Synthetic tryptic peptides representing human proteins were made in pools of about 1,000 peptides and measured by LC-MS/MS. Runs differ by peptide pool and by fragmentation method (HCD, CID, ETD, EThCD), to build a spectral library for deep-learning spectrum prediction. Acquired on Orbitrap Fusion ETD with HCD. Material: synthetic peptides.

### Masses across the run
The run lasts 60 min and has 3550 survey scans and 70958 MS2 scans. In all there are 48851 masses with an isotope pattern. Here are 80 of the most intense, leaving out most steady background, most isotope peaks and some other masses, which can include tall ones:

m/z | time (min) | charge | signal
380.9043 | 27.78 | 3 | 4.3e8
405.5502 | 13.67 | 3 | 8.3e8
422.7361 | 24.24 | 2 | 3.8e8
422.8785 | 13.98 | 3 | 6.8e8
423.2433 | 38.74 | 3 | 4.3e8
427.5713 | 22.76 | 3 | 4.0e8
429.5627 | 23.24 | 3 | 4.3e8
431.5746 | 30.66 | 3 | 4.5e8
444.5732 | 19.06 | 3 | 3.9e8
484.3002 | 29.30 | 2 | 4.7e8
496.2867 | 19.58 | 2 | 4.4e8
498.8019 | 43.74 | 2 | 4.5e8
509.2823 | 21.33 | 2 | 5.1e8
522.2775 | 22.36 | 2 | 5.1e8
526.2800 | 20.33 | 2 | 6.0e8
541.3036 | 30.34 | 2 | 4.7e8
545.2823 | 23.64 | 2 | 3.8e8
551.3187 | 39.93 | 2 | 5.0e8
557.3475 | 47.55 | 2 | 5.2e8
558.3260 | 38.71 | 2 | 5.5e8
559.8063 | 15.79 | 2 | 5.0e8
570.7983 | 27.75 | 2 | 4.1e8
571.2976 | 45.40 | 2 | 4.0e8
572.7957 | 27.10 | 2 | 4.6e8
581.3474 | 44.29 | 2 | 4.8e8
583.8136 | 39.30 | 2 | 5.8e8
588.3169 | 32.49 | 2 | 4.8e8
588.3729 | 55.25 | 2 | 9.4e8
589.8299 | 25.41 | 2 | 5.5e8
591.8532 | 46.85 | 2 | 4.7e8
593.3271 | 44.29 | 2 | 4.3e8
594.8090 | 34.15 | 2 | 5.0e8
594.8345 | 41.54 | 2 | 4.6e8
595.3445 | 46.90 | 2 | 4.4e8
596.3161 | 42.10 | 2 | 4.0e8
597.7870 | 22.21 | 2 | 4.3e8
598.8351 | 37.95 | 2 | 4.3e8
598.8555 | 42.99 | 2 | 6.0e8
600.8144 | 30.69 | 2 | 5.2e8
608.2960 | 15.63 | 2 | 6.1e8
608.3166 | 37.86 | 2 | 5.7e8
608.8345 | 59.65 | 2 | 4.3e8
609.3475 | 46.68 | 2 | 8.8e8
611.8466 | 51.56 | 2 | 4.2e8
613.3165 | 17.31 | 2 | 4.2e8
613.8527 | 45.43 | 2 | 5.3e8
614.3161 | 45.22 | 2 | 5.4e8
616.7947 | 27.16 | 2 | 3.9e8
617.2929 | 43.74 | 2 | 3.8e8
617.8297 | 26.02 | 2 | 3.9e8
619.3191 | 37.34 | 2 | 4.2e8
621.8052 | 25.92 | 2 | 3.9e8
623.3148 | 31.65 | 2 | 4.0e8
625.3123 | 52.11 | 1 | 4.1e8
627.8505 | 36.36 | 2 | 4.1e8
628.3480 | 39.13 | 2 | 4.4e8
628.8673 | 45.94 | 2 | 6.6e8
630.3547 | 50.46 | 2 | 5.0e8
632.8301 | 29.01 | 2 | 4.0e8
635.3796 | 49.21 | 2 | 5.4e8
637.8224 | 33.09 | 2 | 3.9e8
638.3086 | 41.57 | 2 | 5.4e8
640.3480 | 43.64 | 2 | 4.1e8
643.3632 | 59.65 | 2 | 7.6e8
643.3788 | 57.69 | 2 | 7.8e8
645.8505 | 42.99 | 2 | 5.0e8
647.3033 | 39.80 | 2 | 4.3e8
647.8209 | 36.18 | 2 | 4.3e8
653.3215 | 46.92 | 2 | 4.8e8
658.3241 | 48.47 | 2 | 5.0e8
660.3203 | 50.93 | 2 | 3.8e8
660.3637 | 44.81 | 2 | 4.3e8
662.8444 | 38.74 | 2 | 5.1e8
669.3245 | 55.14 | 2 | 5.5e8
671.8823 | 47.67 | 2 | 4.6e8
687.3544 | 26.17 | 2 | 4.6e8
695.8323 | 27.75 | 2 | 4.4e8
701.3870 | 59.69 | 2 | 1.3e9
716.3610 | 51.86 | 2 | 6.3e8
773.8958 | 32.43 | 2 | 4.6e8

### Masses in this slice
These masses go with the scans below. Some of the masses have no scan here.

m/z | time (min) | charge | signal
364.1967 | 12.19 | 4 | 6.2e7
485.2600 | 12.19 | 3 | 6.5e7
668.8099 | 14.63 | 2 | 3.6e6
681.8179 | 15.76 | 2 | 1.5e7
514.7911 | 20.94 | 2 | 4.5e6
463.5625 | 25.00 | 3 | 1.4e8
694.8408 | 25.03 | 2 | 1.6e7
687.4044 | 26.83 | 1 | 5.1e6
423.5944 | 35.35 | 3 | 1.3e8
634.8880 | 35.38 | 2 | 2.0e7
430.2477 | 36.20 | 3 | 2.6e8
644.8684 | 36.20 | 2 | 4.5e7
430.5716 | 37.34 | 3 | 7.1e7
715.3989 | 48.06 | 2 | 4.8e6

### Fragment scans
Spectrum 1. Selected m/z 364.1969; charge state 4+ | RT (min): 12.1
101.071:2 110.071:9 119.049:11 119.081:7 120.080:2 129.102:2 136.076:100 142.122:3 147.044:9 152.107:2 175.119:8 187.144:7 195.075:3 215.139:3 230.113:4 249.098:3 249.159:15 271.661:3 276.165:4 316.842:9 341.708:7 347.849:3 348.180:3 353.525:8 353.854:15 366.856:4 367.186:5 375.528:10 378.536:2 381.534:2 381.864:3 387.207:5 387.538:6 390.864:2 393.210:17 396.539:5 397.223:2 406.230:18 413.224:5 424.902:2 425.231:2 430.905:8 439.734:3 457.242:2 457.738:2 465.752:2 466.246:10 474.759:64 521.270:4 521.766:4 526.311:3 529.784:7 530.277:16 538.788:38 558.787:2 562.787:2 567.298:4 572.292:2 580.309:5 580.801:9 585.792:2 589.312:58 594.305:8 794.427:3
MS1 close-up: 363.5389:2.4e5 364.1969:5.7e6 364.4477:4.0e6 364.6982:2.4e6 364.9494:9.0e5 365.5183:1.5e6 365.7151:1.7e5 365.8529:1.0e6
First choice: YLTQHERIHTR 99%
Matched peaks: imm Y = 136.076; y7++ = 474.759; y9++ = 589.312; y8++ = 538.788; y6++ = 406.230; y9+++ = 393.210; y8-NH3++ = 530.277; a2+ = 249.159; y7-NH3++ = 466.246; b9-H2O++ = 580.801; y7+++ = 316.842; imm H = 110.071; y10+++ = 430.905; y1+ = 175.119; y8-H2O++ = 529.784; y5++ = 341.708; internal LT-CO = 187.144; y9-H2O++ = 580.309; y3+ = 413.224; internal TQ = 230.113; y2+ = 276.165; y4+ = 526.311; b8+++ iso1 = 348.180; b8+++ = 347.849; internal LT = 215.139; y6-NH3+ = 794.427; imm Q = 101.071; y6-H2O++ = 397.223; y7-H2O++ = 465.752

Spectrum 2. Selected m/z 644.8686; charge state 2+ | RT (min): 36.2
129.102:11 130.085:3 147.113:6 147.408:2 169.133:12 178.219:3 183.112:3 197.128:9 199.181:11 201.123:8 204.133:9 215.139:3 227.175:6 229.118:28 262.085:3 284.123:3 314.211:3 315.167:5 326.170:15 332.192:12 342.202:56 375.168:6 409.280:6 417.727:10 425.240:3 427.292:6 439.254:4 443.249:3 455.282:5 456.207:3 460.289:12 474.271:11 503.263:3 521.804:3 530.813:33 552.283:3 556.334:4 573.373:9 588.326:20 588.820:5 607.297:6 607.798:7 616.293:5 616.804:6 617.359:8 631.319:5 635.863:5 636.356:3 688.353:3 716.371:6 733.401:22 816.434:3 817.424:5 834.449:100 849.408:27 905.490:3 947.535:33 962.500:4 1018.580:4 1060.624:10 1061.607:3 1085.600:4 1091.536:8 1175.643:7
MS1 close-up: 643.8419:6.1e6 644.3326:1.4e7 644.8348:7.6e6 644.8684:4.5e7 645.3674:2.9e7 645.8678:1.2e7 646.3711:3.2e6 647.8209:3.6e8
First choice: LDLITC[+57.0215]LKQGK 99%
Matched peaks: y7+ = 834.449; b3+ = 342.202; y8+ = 947.535; y9++ = 530.813; b2+ = 229.118; y6+ = 733.401; y10++ = 588.326; y4+ = 460.289; y3+ = 332.192; y8++ = 474.271; internal LI-CO = 199.181; y1-H2O+ = 129.102; y9+ = 1060.624; y7++ = 417.727; internal IT-H2O = 197.128; y2+ = 204.133; y5+ = 573.373; a2+ = 201.123; y10+ = 1175.643; internal ITC[+57.0215] = 375.168; y1+ = 147.113; a4+ = 427.292; internal LI = 227.175; b6+ = 716.371; y7-NH3+ = 817.424; precursor-H2O++ = 635.863; y3-NH3+ = 315.167; b4+ = 455.282; y10++ iso1 = 588.820; b5+ = 556.334; b9+ = 1085.600; y7-H2O+ = 816.434; internal TC[+57.0215] = 262.085; y9-H2O++ = 521.804; precursor-NH3++ = 636.356; internal DLIT = 443.249; internal TC[+57.0215]LK = 503.263; y1-NH3+ = 130.085; internal IT = 215.139

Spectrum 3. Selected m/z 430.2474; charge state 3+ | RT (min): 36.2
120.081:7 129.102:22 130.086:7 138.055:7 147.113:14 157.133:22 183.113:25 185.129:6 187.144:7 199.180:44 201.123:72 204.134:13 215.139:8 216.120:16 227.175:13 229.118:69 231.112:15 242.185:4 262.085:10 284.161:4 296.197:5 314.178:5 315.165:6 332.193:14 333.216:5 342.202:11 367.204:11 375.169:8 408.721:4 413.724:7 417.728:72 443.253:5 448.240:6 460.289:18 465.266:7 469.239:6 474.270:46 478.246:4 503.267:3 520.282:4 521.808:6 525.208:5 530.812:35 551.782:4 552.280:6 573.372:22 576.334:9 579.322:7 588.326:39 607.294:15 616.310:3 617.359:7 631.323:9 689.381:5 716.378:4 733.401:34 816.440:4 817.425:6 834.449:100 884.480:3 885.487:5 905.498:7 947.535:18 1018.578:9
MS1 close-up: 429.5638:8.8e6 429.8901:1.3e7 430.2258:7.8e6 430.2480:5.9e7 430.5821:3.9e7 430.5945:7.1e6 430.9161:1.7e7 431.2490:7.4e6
Same neutral mass as scan 2, at another charge and at about the same time. The peaks in common include that scan's y5+, y6+, y7+, y7++, y8+, y8++, y9++ and y10++.
First choice: LDLITC[+57.0215]LKQGK 99%
Matched peaks: y7+ = 834.449; y7++ = 417.728; a2+ = 201.123; b2+ = 229.118; y8++ = 474.270; internal LI-CO = 199.180; y10++ = 588.326; y9++ = 530.812; y6+ = 733.401; y1-H2O+ = 129.102; y5+ = 573.372; y8+ = 947.535; y4+ = 460.289; y3+ = 332.193; y1+ = 147.113; internal LI = 227.175; y2+ = 204.134; y6++ = 367.204; b3+ = 342.202; internal TC[+57.0215] = 262.085; internal IT = 215.139; internal ITC[+57.0215] = 375.169; internal IT-CO = 187.144; y10-H2O++ = 579.322; y1-NH3+ = 130.086; y8-H2O++ = 465.266; y3-NH3+ = 315.165; y9-H2O++ = 521.808; y7-NH3+ = 817.425; internal DLIT = 443.253; y3-H2O+ = 314.178; y7-H2O++ = 408.721; internal LK = 242.185; y7-H2O+ = 816.440; internal TC[+57.0215]LK = 503.267

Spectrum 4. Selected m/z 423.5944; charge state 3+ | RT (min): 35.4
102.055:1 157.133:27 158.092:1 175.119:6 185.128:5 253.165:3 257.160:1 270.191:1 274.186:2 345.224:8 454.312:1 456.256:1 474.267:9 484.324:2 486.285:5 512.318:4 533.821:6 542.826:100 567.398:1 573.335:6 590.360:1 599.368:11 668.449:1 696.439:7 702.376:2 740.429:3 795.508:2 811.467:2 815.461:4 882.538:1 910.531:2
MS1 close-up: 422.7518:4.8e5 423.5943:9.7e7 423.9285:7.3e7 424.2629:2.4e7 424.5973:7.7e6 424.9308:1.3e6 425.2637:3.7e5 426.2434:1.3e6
First choice: AILRIEVEAVR 99%
Matched peaks: y9++ = 542.826; a2+ = 157.133; y10++ = 599.368; y4+ = 474.267; y3+ = 345.224; b6+ = 696.439; y1+ = 175.119; y9-H2O++ = 533.821; y5+ = 573.335; y8++ = 486.285; b2+ = 185.128; internal LRIE = 512.318; y7+ = 815.461; y6+ = 702.376; b7+ = 795.508; y2+ = 274.186; b4+ = 454.312; y2-NH3+ = 257.160; a6+ = 668.449; y10-H2O++ = 590.360; y1-NH3+ = 158.092; internal LR = 270.191; b5+ = 567.398; y4-H2O+ = 456.256; imm E = 102.055

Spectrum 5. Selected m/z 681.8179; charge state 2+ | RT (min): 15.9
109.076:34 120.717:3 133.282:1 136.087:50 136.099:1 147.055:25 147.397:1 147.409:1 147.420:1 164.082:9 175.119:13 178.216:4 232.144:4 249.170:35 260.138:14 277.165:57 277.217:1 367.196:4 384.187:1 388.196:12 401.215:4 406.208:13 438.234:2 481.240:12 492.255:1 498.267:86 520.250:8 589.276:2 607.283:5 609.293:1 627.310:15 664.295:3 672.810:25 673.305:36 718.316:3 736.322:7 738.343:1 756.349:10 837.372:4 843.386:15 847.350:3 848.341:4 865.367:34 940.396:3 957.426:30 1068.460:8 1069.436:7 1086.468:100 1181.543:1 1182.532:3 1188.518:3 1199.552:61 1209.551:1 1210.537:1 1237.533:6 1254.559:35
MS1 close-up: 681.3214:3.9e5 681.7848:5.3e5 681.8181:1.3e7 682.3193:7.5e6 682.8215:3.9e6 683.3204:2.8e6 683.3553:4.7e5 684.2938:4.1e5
First choice: [+26.0157]-HLENSEEPPER 75%; or other 25%
Matched peaks: y9+ = 1086.468; y4+ = 498.267; y10+ = 1199.552; b2+ = 277.165; a1+ = 136.087; precursor-NH3++ = 673.305; a2+ = 249.170; b7+ = 865.367; y8+ = 957.426; precursor-H2O++ = 672.810; y7+ = 843.386; y5+ = 627.310; b3+ = 406.208; y1+ = 175.119; y4-NH3+ = 481.240; b3-H2O+ = 388.196; y6+ = 756.349; b1+ = 164.082; b4+ = 520.250; y9-H2O+ = 1068.460; b6+ = 736.322; y9-NH3+ = 1069.436; b5+ = 607.283; a7+ = 837.372; b7-NH3+ = 848.341; y3+ = 401.215; b7-H2O+ = 847.350; b10+ = 1188.518; b6-H2O+ = 718.316; y8-NH3+ = 940.396; y10-NH3+ = 1182.532; b5-H2O+ = 589.276; y10-H2O+ = 1181.543; y3-NH3+ = 384.187; y6-H2O+ = 738.343; a4+ = 492.255; y5-H2O+ = 609.293

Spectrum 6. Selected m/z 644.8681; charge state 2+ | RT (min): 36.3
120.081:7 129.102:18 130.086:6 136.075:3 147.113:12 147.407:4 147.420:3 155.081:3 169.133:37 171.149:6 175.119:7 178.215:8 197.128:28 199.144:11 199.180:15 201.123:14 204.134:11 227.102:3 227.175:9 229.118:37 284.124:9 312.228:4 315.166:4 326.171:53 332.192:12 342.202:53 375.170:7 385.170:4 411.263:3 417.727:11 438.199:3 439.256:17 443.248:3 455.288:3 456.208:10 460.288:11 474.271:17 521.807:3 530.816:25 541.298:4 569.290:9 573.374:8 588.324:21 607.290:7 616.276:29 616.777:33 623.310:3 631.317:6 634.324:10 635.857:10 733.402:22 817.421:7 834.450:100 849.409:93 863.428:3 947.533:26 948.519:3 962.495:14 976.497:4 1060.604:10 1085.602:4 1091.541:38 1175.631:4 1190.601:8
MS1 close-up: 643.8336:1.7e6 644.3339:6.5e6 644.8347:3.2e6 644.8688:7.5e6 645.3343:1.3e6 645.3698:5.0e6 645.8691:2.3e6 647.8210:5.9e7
The same precursor as scan 2 and at about the same time. The peaks in common include scan 2's y7+, y7++, y8+, y8++, y9+, y9++, y10+ and y10++.
First choice: LDLITC[+57.0215]LKQGK 99%
Matched peaks: y7+ = 834.450; b3+ = 342.202; b2+ = 229.118; y8+ = 947.533; y9++ = 530.816; y6+ = 733.402; y10++ = 588.324; y1-H2O+ = 129.102; y8++ = 474.271; internal LI-CO = 199.180; a2+ = 201.123; y1+ = 147.113; y3+ = 332.192; y7++ = 417.727; y4+ = 460.288; y2+ = 204.134; precursor-H2O++ = 635.857; y9+ = 1060.604; internal LI = 227.175; y5+ = 573.374; internal ITC[+57.0215] = 375.170; y7-NH3+ = 817.421; y1-NH3+ = 130.086; y10+ = 1175.631; y3-NH3+ = 315.166; b9+ = 1085.602; b4+ = 455.288; internal DLIT = 443.248; y9-H2O++ = 521.807

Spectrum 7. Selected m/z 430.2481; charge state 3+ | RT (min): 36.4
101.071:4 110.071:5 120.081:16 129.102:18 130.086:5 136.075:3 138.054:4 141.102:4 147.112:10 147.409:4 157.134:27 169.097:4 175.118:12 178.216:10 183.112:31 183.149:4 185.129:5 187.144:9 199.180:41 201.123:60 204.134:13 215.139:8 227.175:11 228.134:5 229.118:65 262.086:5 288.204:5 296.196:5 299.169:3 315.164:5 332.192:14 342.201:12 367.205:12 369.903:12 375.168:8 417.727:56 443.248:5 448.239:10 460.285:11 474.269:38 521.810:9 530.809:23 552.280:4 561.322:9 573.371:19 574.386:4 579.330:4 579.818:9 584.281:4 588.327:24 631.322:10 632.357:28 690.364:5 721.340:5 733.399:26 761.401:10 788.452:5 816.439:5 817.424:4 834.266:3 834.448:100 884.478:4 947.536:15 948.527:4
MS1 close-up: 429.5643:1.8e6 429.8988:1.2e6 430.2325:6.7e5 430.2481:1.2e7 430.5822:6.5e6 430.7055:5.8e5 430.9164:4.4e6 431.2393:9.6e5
Same neutral mass as scan 2, at another charge and at about the same time. Shared peaks include that scan's y5+, y6+, y7+, y7++, y8+, y8++, y9++ and y10++.
First choice: LDLITC[+57.0215]LKQGK 99%
Matched peaks: y7+ = 834.448; b2+ = 229.118; a2+ = 201.123; y7++ = 417.727; internal LI-CO = 199.180; y8++ = 474.269; y6+ = 733.399; y10++ = 588.327; y9++ = 530.809; y5+ = 573.371; y1-H2O+ = 129.102; y8+ = 947.536; y3+ = 332.192; y2+ = 204.134; b3+ = 342.201; y6++ = 367.205; internal LI = 227.175; y4+ = 460.285; y1+ = 147.112; internal IT-CO = 187.144; y9-H2O++ = 521.810; internal IT = 215.139; internal ITC[+57.0215] = 375.168; y1-NH3+ = 130.086; internal TC[+57.0215] = 262.086; y3-NH3+ = 315.164; y7-H2O+ = 816.439; internal DLIT = 443.248; y8+ iso1 = 948.527; y7-NH3+ = 817.424; imm Q = 101.071

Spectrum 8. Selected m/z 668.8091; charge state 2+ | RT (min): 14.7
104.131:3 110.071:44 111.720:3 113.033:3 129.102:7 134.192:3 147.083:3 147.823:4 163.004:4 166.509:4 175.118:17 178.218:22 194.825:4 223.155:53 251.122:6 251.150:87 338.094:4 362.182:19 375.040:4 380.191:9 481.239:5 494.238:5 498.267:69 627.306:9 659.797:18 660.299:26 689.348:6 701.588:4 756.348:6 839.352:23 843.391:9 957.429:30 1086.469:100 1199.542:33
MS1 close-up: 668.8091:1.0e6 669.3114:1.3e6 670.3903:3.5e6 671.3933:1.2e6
First choice: HLENSEEPPER 99%
Matched peaks: y9+ = 1086.469; b2+ = 251.150; y4+ = 498.267; a2+ = 223.155; imm H = 110.071; y10+ = 1199.542; y8+ = 957.429; precursor-NH3++ = 660.299; b7+ = 839.352; b3-H2O+ = 362.182; precursor-H2O++ = 659.797; y1+ = 175.118; y5+ = 627.306; y7+ = 843.391; b3+ = 380.191; y6+ = 756.348; y4-NH3+ = 481.239; b4+ = 494.238

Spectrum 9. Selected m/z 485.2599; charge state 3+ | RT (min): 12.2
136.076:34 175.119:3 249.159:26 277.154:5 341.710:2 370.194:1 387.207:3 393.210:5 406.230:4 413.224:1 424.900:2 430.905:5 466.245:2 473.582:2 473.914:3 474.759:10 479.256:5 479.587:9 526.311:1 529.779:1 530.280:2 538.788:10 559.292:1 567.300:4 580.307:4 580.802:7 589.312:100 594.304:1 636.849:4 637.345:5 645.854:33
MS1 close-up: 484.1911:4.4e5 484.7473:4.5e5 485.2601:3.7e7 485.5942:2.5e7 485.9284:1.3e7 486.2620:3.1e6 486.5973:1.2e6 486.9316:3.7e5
Same neutral mass as scan 1, at another charge and at about the same time. Recurring here: scan 1's y4+, y5++, y6++, y7++, y8++, y9++, y9+++ and y10+++.
First choice: YLTQHERIHTR 99%
Matched peaks: y9++ = 589.312; imm Y = 136.076; y10++ = 645.854; a2+ = 249.159; y7++ = 474.759; y8++ = 538.788; precursor-NH3+++ = 479.587; b9-H2O++ = 580.802; y9+++ = 393.210; b2+ = 277.154; precursor-H2O+++ = 479.256; y10+++ = 430.905; y10-NH3++ = 637.345; y10-H2O++ = 636.849; y6++ = 406.230; y9-H2O++ = 580.307; y1+ = 175.119; y8-NH3++ = 530.280; y7-NH3++ = 466.245; y5++ = 341.710; y3+ = 413.224; y4+ = 526.311; y8-H2O++ = 529.779

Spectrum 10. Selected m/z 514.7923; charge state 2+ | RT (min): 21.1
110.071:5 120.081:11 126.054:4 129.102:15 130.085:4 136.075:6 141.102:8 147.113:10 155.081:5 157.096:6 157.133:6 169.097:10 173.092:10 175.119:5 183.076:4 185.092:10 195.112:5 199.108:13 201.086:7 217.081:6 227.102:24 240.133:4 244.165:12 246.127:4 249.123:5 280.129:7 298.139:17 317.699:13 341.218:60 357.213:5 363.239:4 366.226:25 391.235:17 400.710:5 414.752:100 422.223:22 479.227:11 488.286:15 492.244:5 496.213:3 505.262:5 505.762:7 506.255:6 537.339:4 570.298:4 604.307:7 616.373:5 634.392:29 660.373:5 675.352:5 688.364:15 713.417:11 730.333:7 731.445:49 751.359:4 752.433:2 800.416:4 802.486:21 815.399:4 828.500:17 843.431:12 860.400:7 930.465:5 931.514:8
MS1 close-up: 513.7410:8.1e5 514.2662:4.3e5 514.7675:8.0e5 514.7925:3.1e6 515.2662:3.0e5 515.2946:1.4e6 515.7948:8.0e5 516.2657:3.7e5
First choice: EAPPPPVPPK 99%
Matched peaks: y8++ = 414.752; y3+ = 341.218; y7+ = 731.445; y6+ = 634.392; y7++ = 366.226; y8+ = 828.500; b3+ = 298.139; internal PPPV = 391.235; b7+ = 688.364; internal PPPPV = 488.286; y1-H2O+ = 129.102; y6++ = 317.699; y2+ = 244.165; y1+ = 147.113; a2+ = 173.092; internal AP = 169.097; internal AP-CO = 141.102; b3-H2O+ = 280.129; b2+ = 201.086; a7+ = 660.373; internal PP = 195.112; b5+ = 492.244; y5+ = 537.339; b2-H2O+ = 183.076; y1-NH3+ = 130.085

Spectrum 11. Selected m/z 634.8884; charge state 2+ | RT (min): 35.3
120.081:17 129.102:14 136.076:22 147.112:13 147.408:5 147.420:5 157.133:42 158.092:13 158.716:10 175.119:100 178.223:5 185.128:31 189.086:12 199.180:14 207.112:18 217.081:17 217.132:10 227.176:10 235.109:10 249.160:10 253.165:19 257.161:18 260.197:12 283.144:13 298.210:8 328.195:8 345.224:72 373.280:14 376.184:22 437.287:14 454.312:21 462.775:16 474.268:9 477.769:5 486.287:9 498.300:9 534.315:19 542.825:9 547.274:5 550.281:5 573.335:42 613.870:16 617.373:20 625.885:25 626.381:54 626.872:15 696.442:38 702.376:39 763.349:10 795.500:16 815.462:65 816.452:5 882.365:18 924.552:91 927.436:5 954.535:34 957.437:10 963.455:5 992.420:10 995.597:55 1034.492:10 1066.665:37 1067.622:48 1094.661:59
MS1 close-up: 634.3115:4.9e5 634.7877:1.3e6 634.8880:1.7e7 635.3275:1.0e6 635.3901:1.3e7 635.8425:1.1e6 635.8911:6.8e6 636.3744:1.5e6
Same neutral mass as scan 4, in a different charge state and at about the same time. Shared peaks include scan 4's y1+, y3+, y4+, y5+, y6+, y7+, y8++ and y9++.
First choice: AILRIEVEAVR 99%
Matched peaks: y1+ = 175.119; b8+ = 924.552; y3+ = 345.224; y7+ = 815.462; b10+ = 1094.661; b9+ = 995.597; precursor-NH3++ = 626.381; y9-NH3+ = 1067.622; y5+ = 573.335; a2+ = 157.133; y6+ = 702.376; b6+ = 696.442; a10+ = 1066.665; y8-NH3+ = 954.535; b2+ = 185.128; precursor-H2O++ = 625.885; b4+ = 454.312; y9-NH3++ = 534.315; y2-NH3+ = 257.161; b7+ = 795.500; b8++ = 462.775; precursor-NH3++ iso1 = 626.872; b4-NH3+ = 437.287; internal IL-CO = 199.180; y1-NH3+ = 158.092; internal IL = 227.176; y8++ = 486.287; y4+ = 474.268; b9++ = 498.300; y9++ = 542.825; y3-NH3+ = 328.195; b3+ = 298.210; y7+ iso1 = 816.452; y8-NH3++ = 477.769

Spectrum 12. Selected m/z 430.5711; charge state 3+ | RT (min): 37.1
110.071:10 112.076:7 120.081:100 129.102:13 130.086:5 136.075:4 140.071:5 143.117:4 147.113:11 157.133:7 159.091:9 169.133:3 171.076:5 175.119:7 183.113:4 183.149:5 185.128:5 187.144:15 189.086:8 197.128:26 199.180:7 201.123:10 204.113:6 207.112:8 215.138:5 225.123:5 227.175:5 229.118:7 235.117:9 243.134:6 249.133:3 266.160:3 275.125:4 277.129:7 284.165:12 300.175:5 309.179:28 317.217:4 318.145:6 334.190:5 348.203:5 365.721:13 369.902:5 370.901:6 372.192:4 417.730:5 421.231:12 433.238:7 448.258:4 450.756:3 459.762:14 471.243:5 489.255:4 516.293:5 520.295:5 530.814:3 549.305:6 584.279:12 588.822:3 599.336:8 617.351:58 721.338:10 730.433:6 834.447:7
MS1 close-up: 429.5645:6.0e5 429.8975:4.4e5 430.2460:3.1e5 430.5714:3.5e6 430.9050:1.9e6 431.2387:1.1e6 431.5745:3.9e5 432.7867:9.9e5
First choice: no confident match

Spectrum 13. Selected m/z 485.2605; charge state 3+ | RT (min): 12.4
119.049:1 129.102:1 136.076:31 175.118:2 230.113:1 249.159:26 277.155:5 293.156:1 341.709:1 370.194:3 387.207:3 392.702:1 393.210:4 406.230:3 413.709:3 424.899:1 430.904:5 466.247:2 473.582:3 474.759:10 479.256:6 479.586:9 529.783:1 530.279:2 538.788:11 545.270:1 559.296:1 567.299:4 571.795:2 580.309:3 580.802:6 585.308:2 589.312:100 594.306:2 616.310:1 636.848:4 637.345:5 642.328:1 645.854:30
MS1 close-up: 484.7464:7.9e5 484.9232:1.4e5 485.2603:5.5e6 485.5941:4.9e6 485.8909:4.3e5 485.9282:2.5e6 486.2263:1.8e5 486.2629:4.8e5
The same neutral mass as scan 1, in a different charge state and at about the same time. Shared peaks include scan 1's y1+, y5++, y6++, y7++, y8++, y9++, y9+++ and y10+++.
First choice: YLTQHERIHTR 99%
Matched peaks: y9++ = 589.312; imm Y = 136.076; y10++ = 645.854; a2+ = 249.159; y8++ = 538.788; y7++ = 474.759; precursor-NH3+++ = 479.586; b9-H2O++ = 580.802; precursor-H2O+++ = 479.256; b2+ = 277.155; y10+++ = 430.904; y10-NH3++ = 637.345; y10-H2O++ = 636.848; y9+++ = 393.210; y9-H2O++ = 580.309; y6++ = 406.230; y1+ = 175.118; y8-NH3++ = 530.279; y7-NH3++ = 466.247; y5++ = 341.709; internal TQ = 230.113; y8-H2O++ = 529.783

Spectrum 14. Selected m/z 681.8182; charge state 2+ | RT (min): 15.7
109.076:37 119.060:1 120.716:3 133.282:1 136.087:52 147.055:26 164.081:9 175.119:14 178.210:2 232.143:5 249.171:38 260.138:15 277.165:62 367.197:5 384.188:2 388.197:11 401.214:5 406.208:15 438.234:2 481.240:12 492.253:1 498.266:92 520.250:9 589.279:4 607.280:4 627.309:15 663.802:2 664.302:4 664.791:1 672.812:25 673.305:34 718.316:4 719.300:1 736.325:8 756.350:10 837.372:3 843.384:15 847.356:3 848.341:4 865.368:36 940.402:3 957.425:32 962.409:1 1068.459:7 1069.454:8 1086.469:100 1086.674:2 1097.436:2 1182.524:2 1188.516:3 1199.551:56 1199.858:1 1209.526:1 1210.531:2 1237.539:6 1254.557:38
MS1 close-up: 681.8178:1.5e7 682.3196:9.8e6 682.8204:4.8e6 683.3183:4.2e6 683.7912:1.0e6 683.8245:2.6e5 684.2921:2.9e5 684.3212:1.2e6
Against scan 8, the neutral mass is about 26.02 Da heavier. The peaks in common include that scan's y1+, y4+, y5+, y6+, y7+, y8+, y9+ and y10+. Shifted by that mass: scan 8's b2+ to 277.165, b3+ to 406.208, b4+ to 520.250, b7+ to 865.368.
First choice: [+26.0157]-HLENSEEPPER 55%; or other 45%
Matched peaks: y9+ = 1086.469; y4+ = 498.266; b2+ = 277.165; y10+ = 1199.551; a1+ = 136.087; a2+ = 249.171; b7+ = 865.368; precursor-NH3++ = 673.305; y8+ = 957.425; precursor-H2O++ = 672.812; y5+ = 627.309; y7+ = 843.384; b3+ = 406.208; y1+ = 175.119; y4-NH3+ = 481.240; b3-H2O+ = 388.197; y6+ = 756.350; b1+ = 164.081; b4+ = 520.250; b6+ = 736.325; y9-H2O+ iso1 = 1069.454; y9-H2O+ = 1068.459; y3+ = 401.214; b6-H2O+ = 718.316; b7-NH3+ = 848.341; b5+ = 607.280; a7+ = 837.372; b7-H2O+ = 847.356; b10+ = 1188.516; y8-NH3+ = 940.402; y10-NH3+ = 1182.524; y3-NH3+ = 384.188; a4+ = 492.253; b6-NH3+ = 719.300

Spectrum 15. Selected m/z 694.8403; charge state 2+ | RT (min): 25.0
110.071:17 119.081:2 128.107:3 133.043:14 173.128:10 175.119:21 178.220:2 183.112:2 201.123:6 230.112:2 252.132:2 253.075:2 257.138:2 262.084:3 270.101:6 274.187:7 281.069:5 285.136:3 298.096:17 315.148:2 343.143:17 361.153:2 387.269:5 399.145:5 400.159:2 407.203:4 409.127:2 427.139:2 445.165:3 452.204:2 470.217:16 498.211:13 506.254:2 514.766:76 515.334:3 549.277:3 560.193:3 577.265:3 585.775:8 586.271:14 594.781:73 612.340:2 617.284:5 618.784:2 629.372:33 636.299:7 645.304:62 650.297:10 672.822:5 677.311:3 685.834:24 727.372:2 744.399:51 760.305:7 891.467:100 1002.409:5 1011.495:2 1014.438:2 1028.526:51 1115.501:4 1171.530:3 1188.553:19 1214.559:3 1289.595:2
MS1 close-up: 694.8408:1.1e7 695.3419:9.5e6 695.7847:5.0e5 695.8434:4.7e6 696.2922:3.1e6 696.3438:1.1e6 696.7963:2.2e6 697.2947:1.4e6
First choice: VTC[+57.0215]HFDNQLVR 99%
Matched peaks: y7+ = 891.467; y8++ = 514.766; y9++ = 594.781; y6+ = 744.399; y8+ = 1028.526; y5+ = 629.372; precursor-H2O++ = 685.834; y1+ = 175.119; y9+ = 1188.553; internal C[+57.0215]H = 298.096; imm H = 110.071; b3-H2O+ = 343.143; a4+ = 470.217; imm C(cam) = 133.043; y9-NH3++ = 586.271; b4+ = 498.211; a2+ = 173.128; y9-H2O++ = 585.775; y2+ = 274.187; b6+ = 760.305; y10-H2O++ = 636.299; b2+ = 201.123; internal C[+57.0215]H-CO = 270.101; b8+ = 1002.409; internal TC[+57.0215]H = 399.145; y3+ = 387.269; b9+ = 1115.501; internal HF = 285.136; internal C[+57.0215]HF = 445.165; b10+ = 1214.559; y4+ = 515.334; internal C[+57.0215]HFD = 560.193; y9-NH3+ = 1171.530; internal TC[+57.0215] = 262.084; y8-NH3++ = 506.254; internal HF-CO = 257.138; b3+ = 361.153; y5-NH3+ = 612.340; y10+ = 1289.595; b2-H2O+ = 183.112; internal HFD = 400.159; y6-NH3+ = 727.372; y8-NH3+ = 1011.495

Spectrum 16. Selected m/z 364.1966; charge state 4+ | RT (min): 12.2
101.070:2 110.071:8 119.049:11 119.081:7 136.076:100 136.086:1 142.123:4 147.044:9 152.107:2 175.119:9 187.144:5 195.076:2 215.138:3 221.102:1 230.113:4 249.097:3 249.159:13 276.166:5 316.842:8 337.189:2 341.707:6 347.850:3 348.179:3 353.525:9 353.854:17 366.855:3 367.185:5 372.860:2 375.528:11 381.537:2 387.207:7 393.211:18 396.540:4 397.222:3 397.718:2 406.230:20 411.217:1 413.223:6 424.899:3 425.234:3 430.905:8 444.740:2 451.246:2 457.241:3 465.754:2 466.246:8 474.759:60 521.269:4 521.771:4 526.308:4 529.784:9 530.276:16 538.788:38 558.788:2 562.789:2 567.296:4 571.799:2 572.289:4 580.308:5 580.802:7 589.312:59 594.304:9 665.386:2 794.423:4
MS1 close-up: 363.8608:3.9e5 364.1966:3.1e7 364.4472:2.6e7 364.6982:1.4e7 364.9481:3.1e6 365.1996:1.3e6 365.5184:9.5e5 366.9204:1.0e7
The same neutral mass as scan 9, in a different charge state and at about the same time. Shared peaks include that scan's y4+, y5++, y6++, y7++, y8++, y9++, y9+++ and y10+++.
First choice: YLTQHERIHTR 99%
Matched peaks: imm Y = 136.076; y7++ = 474.759; y9++ = 589.312; y8++ = 538.788; y6++ = 406.230; y9+++ = 393.211; y8-NH3++ = 530.276; a2+ = 249.159; y8-H2O++ = 529.784; y1+ = 175.119; y7-NH3++ = 466.246; y10+++ = 430.905; y7+++ = 316.842; imm H = 110.071; b9-H2O++ = 580.802; y5++ = 341.707; y3+ = 413.223; internal LT-CO = 187.144; y2+ = 276.166; y9-H2O++ = 580.308; internal TQ = 230.113; y4+ = 526.308; y6-NH3+ = 794.423; internal LT = 215.138; b8+++ = 347.850; y6-H2O++ = 397.222; b8+++ iso1 = 348.179; y7-H2O++ = 465.754; imm Q = 101.070; y5-NH3+ = 665.386; y6-NH3++ = 397.718

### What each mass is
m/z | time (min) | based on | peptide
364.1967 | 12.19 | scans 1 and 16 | YLTQHERIHTR
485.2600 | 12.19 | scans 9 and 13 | YLTQHERIHTR
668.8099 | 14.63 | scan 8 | HLENSEEPPER
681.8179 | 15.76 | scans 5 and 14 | [+26.0157]-HLENSEEPPER (uncertain)
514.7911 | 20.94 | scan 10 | EAPPPPVPPK
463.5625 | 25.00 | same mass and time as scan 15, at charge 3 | VTC[+57.0215]HFDNQLVR
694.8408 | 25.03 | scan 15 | VTC[+57.0215]HFDNQLVR
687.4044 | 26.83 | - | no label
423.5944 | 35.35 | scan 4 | AILRIEVEAVR
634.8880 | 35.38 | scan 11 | AILRIEVEAVR
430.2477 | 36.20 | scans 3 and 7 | LDLITC[+57.0215]LKQGK
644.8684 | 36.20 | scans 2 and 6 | LDLITC[+57.0215]LKQGK
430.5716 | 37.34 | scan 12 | no label
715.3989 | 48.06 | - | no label